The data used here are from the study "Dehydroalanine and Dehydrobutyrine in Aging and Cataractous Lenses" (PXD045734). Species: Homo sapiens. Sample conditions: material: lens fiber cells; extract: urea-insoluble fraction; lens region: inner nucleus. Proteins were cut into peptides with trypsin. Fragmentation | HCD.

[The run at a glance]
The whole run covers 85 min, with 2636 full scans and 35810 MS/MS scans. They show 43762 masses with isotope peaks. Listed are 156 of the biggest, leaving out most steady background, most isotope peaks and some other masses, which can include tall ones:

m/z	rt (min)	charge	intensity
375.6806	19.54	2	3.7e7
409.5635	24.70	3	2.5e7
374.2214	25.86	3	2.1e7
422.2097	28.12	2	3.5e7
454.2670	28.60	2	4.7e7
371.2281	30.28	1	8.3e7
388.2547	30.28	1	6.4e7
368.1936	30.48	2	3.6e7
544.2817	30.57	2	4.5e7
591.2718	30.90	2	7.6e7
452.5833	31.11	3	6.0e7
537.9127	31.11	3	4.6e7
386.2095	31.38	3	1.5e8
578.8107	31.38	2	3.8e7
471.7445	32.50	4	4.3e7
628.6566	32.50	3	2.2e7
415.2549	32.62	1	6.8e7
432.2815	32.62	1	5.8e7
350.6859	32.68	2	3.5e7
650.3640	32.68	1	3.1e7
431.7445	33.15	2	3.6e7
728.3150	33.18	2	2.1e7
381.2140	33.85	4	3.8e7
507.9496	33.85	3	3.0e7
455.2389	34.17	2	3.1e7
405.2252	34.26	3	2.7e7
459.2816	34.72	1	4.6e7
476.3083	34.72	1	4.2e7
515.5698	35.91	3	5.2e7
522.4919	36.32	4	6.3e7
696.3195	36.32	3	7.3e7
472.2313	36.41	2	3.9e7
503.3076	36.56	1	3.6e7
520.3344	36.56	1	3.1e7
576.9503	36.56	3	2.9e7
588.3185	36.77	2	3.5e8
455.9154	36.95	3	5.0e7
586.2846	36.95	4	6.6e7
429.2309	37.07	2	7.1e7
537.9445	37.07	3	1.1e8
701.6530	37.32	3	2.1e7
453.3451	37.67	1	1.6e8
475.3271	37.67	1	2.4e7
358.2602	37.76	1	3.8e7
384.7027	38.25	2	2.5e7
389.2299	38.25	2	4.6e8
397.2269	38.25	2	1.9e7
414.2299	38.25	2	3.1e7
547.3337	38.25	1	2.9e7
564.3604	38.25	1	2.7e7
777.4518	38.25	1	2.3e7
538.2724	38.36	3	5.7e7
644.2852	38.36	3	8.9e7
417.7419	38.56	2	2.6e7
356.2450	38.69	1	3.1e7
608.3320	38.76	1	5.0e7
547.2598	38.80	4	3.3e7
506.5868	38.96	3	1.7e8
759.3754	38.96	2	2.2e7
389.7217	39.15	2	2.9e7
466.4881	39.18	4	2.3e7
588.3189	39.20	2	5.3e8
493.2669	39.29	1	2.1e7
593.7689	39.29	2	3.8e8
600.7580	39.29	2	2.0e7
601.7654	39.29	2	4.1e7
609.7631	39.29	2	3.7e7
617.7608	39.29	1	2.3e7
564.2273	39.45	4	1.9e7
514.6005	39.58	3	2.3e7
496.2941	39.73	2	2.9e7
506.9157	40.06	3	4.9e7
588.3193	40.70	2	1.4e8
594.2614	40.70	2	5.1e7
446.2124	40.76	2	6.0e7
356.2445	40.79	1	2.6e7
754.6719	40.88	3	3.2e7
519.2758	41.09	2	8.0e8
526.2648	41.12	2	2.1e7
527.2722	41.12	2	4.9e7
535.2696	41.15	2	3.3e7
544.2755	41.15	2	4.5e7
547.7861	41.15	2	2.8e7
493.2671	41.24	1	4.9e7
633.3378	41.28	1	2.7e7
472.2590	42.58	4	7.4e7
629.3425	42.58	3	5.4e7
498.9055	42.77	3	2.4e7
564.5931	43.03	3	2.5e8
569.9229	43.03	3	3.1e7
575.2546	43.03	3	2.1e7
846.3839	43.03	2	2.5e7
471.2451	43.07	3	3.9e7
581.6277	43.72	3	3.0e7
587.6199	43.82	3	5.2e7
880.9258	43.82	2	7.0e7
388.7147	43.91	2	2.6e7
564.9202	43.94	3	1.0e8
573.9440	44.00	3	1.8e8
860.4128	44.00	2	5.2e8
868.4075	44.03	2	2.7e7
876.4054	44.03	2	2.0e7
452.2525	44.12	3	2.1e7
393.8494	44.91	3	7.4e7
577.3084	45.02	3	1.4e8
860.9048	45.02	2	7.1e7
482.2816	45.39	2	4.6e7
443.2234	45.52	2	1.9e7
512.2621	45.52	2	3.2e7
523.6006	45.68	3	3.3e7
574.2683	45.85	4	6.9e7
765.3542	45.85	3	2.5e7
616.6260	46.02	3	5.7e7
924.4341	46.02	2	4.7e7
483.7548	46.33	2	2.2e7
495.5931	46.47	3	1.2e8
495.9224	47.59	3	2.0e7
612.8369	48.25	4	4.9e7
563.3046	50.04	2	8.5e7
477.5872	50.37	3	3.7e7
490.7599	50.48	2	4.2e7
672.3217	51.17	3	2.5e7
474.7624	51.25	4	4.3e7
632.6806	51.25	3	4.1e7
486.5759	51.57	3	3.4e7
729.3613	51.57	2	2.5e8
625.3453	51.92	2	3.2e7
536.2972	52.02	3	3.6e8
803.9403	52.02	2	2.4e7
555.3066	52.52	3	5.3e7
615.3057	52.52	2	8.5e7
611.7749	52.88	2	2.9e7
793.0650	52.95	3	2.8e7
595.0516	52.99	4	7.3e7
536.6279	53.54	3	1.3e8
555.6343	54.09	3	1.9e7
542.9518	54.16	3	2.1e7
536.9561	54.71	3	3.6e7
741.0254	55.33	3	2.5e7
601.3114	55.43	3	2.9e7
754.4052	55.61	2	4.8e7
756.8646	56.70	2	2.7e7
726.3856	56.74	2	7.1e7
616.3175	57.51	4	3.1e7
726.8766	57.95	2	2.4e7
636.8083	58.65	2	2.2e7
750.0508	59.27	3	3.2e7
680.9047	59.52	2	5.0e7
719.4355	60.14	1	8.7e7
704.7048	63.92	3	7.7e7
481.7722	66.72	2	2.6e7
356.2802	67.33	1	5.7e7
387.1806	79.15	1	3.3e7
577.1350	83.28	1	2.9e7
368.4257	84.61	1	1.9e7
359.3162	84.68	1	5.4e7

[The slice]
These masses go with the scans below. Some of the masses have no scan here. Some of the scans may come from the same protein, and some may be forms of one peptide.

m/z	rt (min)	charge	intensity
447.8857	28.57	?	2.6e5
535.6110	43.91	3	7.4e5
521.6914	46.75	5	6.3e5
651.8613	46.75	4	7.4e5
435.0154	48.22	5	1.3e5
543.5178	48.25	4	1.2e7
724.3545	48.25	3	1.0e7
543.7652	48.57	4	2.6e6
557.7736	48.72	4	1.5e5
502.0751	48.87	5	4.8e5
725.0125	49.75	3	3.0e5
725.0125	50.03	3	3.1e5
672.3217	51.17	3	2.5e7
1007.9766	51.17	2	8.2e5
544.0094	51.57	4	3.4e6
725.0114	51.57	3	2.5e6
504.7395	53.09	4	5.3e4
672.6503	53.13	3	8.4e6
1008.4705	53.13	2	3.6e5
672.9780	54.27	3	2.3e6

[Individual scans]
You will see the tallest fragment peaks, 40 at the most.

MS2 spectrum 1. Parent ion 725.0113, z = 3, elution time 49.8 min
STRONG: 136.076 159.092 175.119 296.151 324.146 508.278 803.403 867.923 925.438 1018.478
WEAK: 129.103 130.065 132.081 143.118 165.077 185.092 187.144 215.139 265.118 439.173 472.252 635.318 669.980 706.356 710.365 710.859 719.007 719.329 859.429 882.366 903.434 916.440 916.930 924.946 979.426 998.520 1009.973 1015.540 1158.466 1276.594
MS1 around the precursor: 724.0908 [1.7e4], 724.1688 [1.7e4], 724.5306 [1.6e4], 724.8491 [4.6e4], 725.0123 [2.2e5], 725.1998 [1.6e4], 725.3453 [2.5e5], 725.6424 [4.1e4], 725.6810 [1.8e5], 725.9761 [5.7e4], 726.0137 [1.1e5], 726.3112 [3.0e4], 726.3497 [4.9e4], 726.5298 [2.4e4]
Best hit: HWN[+0.9840]EWGAFQ[+0.9840]PQMQSLRR (almost certain)
Fragment assignments:
175.119,y(1)
1015.540,y(8)
508.278,y(8) 2+
710.365,y(12) 2+
803.403,y(13) 2+
867.923,y(14) 2+
925.438,y(15) 2+
1018.478,y(16) 2+
324.146,b(2)
439.173,b(3)
1158.466,b(9)
998.520,y(8)-NH3
916.440,y(15)-H2O 2+
916.930,y(15)-NH3 2+
1009.973,y(16)-NH3 2+
296.151,a(2)
719.007,p-H2O 3+
719.329,p-NH3 3+
159.092,W immonium

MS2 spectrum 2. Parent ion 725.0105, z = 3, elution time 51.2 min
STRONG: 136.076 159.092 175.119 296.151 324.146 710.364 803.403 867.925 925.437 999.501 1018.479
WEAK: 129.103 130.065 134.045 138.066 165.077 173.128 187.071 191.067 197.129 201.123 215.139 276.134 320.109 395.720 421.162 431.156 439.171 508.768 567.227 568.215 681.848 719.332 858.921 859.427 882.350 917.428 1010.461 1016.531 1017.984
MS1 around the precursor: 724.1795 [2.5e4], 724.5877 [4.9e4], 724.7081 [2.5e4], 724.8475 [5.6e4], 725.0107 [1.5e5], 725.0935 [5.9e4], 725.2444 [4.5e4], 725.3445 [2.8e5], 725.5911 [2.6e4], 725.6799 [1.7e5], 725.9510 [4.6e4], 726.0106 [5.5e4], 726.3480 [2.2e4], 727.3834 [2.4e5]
Same precursor as scan 1. A modification may sit on another residue here, which would move the fragments between the two sites. The peaks in common include that scan's b(2), b(3), y(1), y(12) 2+, y(13) 2+, y(14) 2+, y(15) 2+ and y(16) 2+.
Best hit: HWN[+0.9840]EWGAFQPQ[+0.9840]MQSLRR (more likely than not); alternatively HWN[+0.9840]EWGAFQPQMQ[+0.9840]SLRR (less likely)
Positional isomers that this scan does not fully resolve.
Fragment assignments (first sequence):
175.119,y(1)
395.720,y(6) 2+
1016.531,y(8)
508.768,y(8) 2+
681.848,y(11) 2+
710.364,y(12) 2+
803.403,y(13) 2+
867.925,y(14) 2+
925.437,y(15) 2+
1018.479,y(16) 2+
324.146,b(2)
439.171,b(3)
568.215,b(4)
882.350,b(7)
999.501,y(8)-NH3
858.921,y(14)-H2O 2+
421.162,b(3)-H2O
296.151,a(2)
719.332,p-NH3 3+
173.128,internal SL-CO
201.123,internal SL
276.134,internal FQ
431.156,internal WN[+0.9840]E
159.092,W immonium
859.427,y(14)-H2O 2+ M+1

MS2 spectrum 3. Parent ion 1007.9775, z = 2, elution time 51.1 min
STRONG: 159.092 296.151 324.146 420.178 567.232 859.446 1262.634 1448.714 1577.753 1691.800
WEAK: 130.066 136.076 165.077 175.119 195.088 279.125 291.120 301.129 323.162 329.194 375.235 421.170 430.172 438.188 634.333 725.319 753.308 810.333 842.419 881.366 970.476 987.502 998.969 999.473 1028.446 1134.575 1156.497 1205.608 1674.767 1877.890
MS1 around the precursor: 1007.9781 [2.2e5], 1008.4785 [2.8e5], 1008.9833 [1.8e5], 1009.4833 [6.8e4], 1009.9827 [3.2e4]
Best hit: HWNEWGAFQPQMQSLR (almost certain)
Fragment assignments:
175.119,y(1)
375.235,y(3)
634.333,y(5)
859.446,y(7)
987.502,y(8)
1134.575,y(9)
1205.608,y(10)
1262.634,y(11)
1448.714,y(12)
1577.753,y(13)
1691.800,y(14)
1877.890,y(15)
324.146,b(2)
438.188,b(3)
567.232,b(4)
753.308,b(5)
810.333,b(6)
881.366,b(7)
1028.446,b(8)
1156.497,b(9)
842.419,y(7)-NH3
970.476,y(8)-NH3
1674.767,y(14)-NH3
420.178,b(3)-H2O
296.151,a(2)
725.319,a(5)
998.969,p-H2O 2+
301.129,internal WN
430.172,internal WNE
159.092,W immonium
999.473,p-H2O 2+ M+1

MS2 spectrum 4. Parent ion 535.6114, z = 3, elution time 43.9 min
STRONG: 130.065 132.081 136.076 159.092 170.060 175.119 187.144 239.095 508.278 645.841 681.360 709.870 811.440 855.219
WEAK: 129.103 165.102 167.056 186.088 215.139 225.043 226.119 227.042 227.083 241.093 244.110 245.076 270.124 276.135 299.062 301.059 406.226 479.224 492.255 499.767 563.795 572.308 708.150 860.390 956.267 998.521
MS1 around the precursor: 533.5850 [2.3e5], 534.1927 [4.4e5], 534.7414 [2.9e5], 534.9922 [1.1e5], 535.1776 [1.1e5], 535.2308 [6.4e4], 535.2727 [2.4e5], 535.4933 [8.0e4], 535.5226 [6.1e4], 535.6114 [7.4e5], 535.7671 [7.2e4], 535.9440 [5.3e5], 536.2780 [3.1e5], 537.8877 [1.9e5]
Best hit: WGAFQPQMQSLRR (almost certain)
Fragment assignments:
175.119,y(1)
508.278,y(8) 2+
572.308,y(9) 2+
645.841,y(10) 2+
681.360,y(11) 2+
709.870,y(12) 2+
244.110,b(2)
998.521,y(8)-NH3
499.767,y(8)-NH3 2+
563.795,y(9)-NH3 2+
276.135,internal GAF
159.092,W immonium

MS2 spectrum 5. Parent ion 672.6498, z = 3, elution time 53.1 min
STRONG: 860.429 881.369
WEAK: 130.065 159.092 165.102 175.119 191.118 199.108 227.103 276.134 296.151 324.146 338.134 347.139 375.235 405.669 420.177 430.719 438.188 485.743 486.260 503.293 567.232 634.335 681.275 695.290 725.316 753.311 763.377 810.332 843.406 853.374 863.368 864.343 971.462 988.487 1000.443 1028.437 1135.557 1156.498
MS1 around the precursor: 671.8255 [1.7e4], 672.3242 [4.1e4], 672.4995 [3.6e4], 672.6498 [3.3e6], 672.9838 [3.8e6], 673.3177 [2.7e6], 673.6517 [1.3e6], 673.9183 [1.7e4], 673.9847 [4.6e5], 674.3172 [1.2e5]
Compared with scan 3, the neutral mass is about 0.99 Da heavier. The peaks in common include scan 3's b(5), b(6), b(7), b(8), b(9), y(1), y(3) and y(5). Moved by the same mass: that scan's y(7) to 860.429, y(8) to 988.487, y(9) to 1135.557.
Best hit: HWNEWGAFQPQ[+0.9840]MQSLR (almost certain)
Fragment assignments:
175.119,y(1)
375.235,y(3)
503.293,y(4)
634.335,y(5)
763.377,y(6)
860.429,y(7)
430.719,y(7) 2+
988.487,y(8)
1135.557,y(9)
324.146,b(2)
438.188,b(3)
567.232,b(4)
753.311,b(5)
810.332,b(6)
405.669,b(6) 2+
881.369,b(7)
1028.437,b(8)
1156.498,b(9)
843.406,y(7)-NH3
971.462,y(8)-NH3
485.743,y(8)-H2O 2+
420.177,b(3)-H2O
864.343,b(7)-NH3
296.151,a(2)
725.316,a(5)
853.374,a(7)
1000.443,a(8)
199.108,internal PQ[+0.9840]-CO
227.103,internal PQ[+0.9840]
276.134,internal FQ
347.139,internal MQS
159.092,W immonium

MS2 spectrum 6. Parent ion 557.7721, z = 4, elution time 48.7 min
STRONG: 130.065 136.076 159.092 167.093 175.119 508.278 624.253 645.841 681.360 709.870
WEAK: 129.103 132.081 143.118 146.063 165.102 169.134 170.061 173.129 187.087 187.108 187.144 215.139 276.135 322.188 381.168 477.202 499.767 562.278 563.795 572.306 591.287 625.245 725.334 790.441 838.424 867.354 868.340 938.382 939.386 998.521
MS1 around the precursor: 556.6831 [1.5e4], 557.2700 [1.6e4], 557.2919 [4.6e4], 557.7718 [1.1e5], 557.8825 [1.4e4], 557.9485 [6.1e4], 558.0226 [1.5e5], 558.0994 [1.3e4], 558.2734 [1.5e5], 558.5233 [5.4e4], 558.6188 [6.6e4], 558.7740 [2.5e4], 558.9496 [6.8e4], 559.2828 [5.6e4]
Best hit: [+57.0215]-HWNEWGAFQPQMQSLRR (about even); alternatively H[+57.0215]WNEWGAFQPQMQSLRR (less likely)
Positional isomers that this scan does not fully resolve.
Fragment assignments (first sequence):
175.119,y(1)
790.441,y(6)
508.278,y(8) 2+
572.306,y(9) 2+
645.841,y(10) 2+
681.360,y(11) 2+
709.870,y(12) 2+
381.168,b(2)
624.253,b(4)
867.354,b(6)
998.521,y(8)-NH3
499.767,y(8)-NH3 2+
563.795,y(9)-NH3 2+
477.202,b(3)-H2O
167.093,a(1)
276.135,internal FQ
159.092,W immonium

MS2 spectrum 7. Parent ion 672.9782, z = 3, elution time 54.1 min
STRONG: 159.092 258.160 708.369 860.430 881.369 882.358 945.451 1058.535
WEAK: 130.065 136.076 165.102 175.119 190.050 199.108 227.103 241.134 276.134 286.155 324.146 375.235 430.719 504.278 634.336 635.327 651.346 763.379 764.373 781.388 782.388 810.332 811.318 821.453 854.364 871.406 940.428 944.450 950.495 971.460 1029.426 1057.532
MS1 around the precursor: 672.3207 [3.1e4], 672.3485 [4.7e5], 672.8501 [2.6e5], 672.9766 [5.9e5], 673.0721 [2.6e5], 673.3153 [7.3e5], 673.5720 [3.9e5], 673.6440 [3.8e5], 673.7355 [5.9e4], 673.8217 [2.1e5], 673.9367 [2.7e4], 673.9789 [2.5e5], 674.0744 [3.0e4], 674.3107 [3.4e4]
Against scan 5, the neutral mass is about 0.99 Da heavier. Recurring here: scan 5's b(2), y(1), y(3), y(6), y(7) and y(7) 2+. Moved by the same mass: scan 5's b(6) to 811.318, b(7) to 882.358, b(8) to 1029.426, y(4) to 504.278.
Best hit: HWN[+0.9840]EWGAFQPQMQ[+0.9840]SLR (more likely than not); alternatively HWN[+0.9840]EWGAFQPQ[+0.9840]MQSLR (less likely)
Positional isomers that this scan does not fully resolve.
Fragment assignments (first sequence):
175.119,y(1)
375.235,y(3)
504.278,y(4)
763.379,y(6)
860.430,y(7)
430.719,y(7) 2+
940.428,y(15) 2+
324.146,b(2)
811.318,b(6)
882.358,b(7)
1029.426,b(8)
971.460,y(8)-NH3
854.364,a(7)
276.134,internal FQ
159.092,W immonium

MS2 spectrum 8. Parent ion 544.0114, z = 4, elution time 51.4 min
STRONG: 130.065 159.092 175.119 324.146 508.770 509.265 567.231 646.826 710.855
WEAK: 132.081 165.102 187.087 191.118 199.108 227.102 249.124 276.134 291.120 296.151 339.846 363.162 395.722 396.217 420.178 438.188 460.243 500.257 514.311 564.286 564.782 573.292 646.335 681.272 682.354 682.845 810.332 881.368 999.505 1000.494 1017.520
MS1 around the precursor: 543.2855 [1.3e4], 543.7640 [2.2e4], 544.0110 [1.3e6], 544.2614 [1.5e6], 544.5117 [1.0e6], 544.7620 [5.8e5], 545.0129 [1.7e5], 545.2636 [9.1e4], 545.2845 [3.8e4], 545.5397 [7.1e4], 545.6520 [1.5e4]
Against scan 5, this peptide measures about 157.09 Da heavier. The peaks in common include that scan's b(2), b(3), b(4), b(6), b(7) and y(1).
Best hit: HWNEWGAFQ[+0.9840]PQ[+0.9840]MQSLRR (about even); alternatively HWNEWGAFQPQ[+0.9840]MQ[+0.9840]SLRR (less likely); alternatively HWNEWGAFQ[+0.9840]PQMQ[+0.9840]SLRR (less likely)
Positional isomers that this scan does not fully resolve.
Fragment assignments (first sequence):
175.119,y(1)
395.722,y(6) 2+
460.243,y(7) 2+
508.770,y(8) 2+
573.292,y(9) 2+
646.826,y(10) 2+
710.855,y(12) 2+
324.146,b(2)
438.188,b(3)
567.231,b(4)
810.332,b(6)
881.368,b(7)
514.311,y(4)-NH3
999.505,y(8)-NH3
500.257,y(8)-NH3 2+
564.286,y(9)-H2O 2+
564.782,y(9)-NH3 2+
420.178,b(3)-H2O
296.151,a(2)
199.108,internal Q[+0.9840]P-CO
227.102,internal Q[+0.9840]P
276.134,internal GAF
159.092,W immonium

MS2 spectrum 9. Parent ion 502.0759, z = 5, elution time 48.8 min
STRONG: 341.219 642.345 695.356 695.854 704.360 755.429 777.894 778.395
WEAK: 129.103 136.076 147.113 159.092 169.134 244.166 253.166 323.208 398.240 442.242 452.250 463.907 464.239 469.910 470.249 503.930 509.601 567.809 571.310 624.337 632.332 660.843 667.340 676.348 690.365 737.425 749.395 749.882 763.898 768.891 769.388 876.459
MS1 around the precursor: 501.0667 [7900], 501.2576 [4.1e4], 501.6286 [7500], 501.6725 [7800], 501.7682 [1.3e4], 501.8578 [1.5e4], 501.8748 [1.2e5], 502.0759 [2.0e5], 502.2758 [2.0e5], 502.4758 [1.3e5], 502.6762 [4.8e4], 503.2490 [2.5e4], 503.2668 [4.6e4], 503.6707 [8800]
Best hit: LRDK[+58.0055]QWHLEGSFPVLATEPPK (less likely)
Fragment assignments:
147.113,y(1)
244.166,y(2)
341.219,y(3)
642.345,y(6)
755.429,y(7)
778.395,b(12) 2+
129.103,y(1)-H2O
323.208,y(3)-H2O
452.250,y(4)-H2O
624.337,y(6)-H2O
737.425,y(7)-H2O
253.166,b(2)-NH3
695.854,b(11)-H2O 2+
769.388,b(12)-H2O 2+
159.092,W immonium

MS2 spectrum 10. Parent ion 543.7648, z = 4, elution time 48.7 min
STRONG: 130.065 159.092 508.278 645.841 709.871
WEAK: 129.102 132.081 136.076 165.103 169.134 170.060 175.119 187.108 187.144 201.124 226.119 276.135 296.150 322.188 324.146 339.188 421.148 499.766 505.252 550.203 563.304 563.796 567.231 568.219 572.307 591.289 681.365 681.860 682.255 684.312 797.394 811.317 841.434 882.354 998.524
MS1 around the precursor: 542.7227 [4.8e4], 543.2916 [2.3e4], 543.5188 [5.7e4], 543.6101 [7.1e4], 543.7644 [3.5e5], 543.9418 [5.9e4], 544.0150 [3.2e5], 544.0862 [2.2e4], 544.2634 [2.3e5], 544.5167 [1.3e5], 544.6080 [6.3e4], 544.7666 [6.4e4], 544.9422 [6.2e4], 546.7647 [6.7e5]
Compared with scan 1, this peptide measures about 0.98 Da lighter. The peaks in common include that scan's b(2), y(1) and y(8) 2+. Moved by the same mass, divided by the ion's charge: scan 1's y(12) 2+ to 709.871.
Best hit: HWN[+0.9840]EWGAFQPQMQSLRR (highly likely)
Fragment assignments:
175.119,y(1)
508.278,y(8) 2+
339.188,y(8) 3+
572.307,y(9) 2+
645.841,y(10) 2+
681.365,y(11) 2+
709.871,y(12) 2+
324.146,b(2)
568.219,b(4)
811.317,b(6)
882.354,b(7)
998.524,y(8)-NH3
499.766,y(8)-NH3 2+
563.304,y(9)-H2O 2+
563.796,y(9)-NH3 2+
550.203,b(4)-H2O
296.150,a(2)
201.124,internal SL
226.119,internal QP
276.135,internal FQ
159.092,W immonium
681.860,y(11) 2+ M+1

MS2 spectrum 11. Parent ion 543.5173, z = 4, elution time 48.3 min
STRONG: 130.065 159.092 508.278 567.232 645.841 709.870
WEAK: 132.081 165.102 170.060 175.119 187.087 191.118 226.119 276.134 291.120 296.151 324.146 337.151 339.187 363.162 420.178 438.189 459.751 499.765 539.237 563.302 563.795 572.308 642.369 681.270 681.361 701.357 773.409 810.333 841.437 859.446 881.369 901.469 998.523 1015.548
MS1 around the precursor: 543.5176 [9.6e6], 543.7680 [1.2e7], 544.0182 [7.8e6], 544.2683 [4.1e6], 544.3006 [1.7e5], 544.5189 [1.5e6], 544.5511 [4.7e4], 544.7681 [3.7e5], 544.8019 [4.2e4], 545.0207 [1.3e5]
Relative to scan 10, the neutral mass is about 0.99 Da lighter. Recurring here: that scan's b(2), y(1), y(8) 2+, y(8) 3+, y(9) 2+, y(10) 2+, y(11) 2+ and y(12) 2+. Shifted by that mass: scan 10's b(4) to 567.232, b(6) to 810.333, b(7) to 881.369.
Best hit: HWNEWGAFQPQMQSLRR (almost certain)
Fragment assignments:
175.119,y(1)
459.751,y(7) 2+
1015.548,y(8)
508.278,y(8) 2+
339.187,y(8) 3+
572.308,y(9) 2+
645.841,y(10) 2+
681.361,y(11) 2+
709.870,y(12) 2+
324.146,b(2)
438.189,b(3)
567.232,b(4)
810.333,b(6)
881.369,b(7)
642.369,y(5)-NH3
773.409,y(6)-NH3
901.469,y(7)-NH3
998.523,y(8)-NH3
499.765,y(8)-NH3 2+
563.302,y(9)-H2O 2+
563.795,y(9)-NH3 2+
701.357,y(12)-NH3 2+
420.178,b(3)-H2O
296.151,a(2)
539.237,a(4)
226.119,internal QP
276.134,internal FQ
159.092,W immonium

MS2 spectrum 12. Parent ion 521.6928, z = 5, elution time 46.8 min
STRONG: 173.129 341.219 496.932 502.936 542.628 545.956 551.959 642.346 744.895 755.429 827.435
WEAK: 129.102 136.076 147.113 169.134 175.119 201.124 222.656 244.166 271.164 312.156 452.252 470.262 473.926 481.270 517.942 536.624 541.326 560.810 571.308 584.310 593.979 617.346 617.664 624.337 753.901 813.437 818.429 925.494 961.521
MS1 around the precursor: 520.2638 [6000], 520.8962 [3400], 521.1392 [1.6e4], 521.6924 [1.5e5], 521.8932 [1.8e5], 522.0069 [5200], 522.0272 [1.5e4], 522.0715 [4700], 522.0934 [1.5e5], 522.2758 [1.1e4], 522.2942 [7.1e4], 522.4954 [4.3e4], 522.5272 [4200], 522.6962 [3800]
Best hit: RLRDKQWHLEGSFPVLATEPPK (almost certain)
Fragment assignments:
147.113,y(1)
244.166,y(2)
341.219,y(3)
470.262,y(4)
571.308,y(5)
642.346,y(6)
755.429,y(7)
541.326,b(4)
271.164,b(4) 2+
560.810,b(8) 2+
617.346,b(9) 2+
473.926,b(11) 3+
753.901,b(12) 2+
502.936,b(12) 3+
827.435,b(13) 2+
551.959,b(13) 3+
584.310,b(14) 3+
925.494,b(15) 2+
129.102,y(1)-H2O
452.252,y(4)-H2O
624.337,y(6)-H2O
744.895,b(12)-H2O 2+
818.429,b(13)-H2O 2+

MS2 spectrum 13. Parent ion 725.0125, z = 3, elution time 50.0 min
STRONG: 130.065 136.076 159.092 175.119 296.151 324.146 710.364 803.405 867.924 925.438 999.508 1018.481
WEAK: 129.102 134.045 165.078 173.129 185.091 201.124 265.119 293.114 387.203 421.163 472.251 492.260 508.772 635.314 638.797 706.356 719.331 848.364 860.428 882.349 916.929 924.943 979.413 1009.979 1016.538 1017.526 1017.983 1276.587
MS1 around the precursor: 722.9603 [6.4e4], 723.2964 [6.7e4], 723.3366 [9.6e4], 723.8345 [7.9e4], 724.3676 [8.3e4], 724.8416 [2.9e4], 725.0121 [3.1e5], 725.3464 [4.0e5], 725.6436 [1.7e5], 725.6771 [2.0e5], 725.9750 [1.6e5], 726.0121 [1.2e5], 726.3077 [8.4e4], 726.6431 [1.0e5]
The same precursor as scan 1 and at about the same time. A modification may sit on another residue here, which would move the fragments between the two sites. The peaks in common include that scan's b(2), y(1), y(12) 2+, y(13) 2+, y(14) 2+, y(15) 2+ and y(16) 2+.
Best hit: HWN[+0.9840]EWGAFQPQMQ[+0.9840]SLRR (about even); alternatively HWN[+0.9840]EWGAFQPQ[+0.9840]MQSLRR (about even)
Positional isomers that this scan does not fully resolve.
Fragment assignments (first sequence):
175.119,y(1)
1016.538,y(8)
508.772,y(8) 2+
710.364,y(12) 2+
803.405,y(13) 2+
867.924,y(14) 2+
925.438,y(15) 2+
1018.481,y(16) 2+
324.146,b(2)
882.349,b(7)
999.508,y(8)-NH3
916.929,y(15)-NH3 2+
421.163,b(3)-H2O
296.151,a(2)
719.331,p-NH3 3+
173.129,internal SL-CO
201.124,internal SL
159.092,W immonium

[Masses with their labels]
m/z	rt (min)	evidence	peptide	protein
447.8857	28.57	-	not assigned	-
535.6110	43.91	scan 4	WGAFQPQMQSLRR	CRYBB1
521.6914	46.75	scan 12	RLRDKQWHLEGSFPVLATEPPK	CRYBB1
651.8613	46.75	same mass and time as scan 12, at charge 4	RLRDKQWHLEGSFPVLATEPPK	CRYBB1
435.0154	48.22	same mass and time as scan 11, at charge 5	HWNEWGAFQPQMQSLRR	CRYBB1
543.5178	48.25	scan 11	HWNEWGAFQPQMQSLRR	CRYBB1
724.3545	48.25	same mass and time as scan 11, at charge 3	HWNEWGAFQPQMQSLRR	CRYBB1
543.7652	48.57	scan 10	HWN[+0.9840]EWGAFQPQMQSLRR	CRYBB1
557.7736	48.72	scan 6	[+57.0215]-HWNEWGAFQPQMQSLRR (only a guess)	CRYBB1, if the peptide is right
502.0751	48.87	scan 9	LRDK[+58.0055]QWHLEGSFPVLATEPPK (only a guess)	CRYBB1, if the peptide is right
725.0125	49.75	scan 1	HWN[+0.9840]EWGAFQ[+0.9840]PQMQSLRR	CRYBB1
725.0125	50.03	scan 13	HWN[+0.9840]EWGAFQPQMQ[+0.9840]SLRR (site uncertain)	CRYBB1
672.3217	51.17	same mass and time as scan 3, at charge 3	HWNEWGAFQPQMQSLR	CRYBB1
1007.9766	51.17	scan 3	HWNEWGAFQPQMQSLR	CRYBB1
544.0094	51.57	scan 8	HWNEWGAFQ[+0.9840]PQ[+0.9840]MQSLRR (site uncertain)	CRYBB1
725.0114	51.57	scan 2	HWN[+0.9840]EWGAFQPQ[+0.9840]MQSLRR (site uncertain)	CRYBB1
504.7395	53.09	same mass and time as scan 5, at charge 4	HWNEWGAFQPQ[+0.9840]MQSLR	CRYBB1
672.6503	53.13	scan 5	HWNEWGAFQPQ[+0.9840]MQSLR	CRYBB1
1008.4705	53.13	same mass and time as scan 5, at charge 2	HWNEWGAFQPQ[+0.9840]MQSLR	CRYBB1
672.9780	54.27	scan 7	HWN[+0.9840]EWGAFQPQMQ[+0.9840]SLR (site uncertain)	CRYBB1

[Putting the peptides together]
- Scans 1, 2, 3, 4, 5, 7, 8, 10, 11, 12 and 13: 4 peptides of Beta-crystallin B1 (CRYBB1, P53674). These scans cover residues 215-252 of its 252 residues. Scans 6 and 9 may belong here too.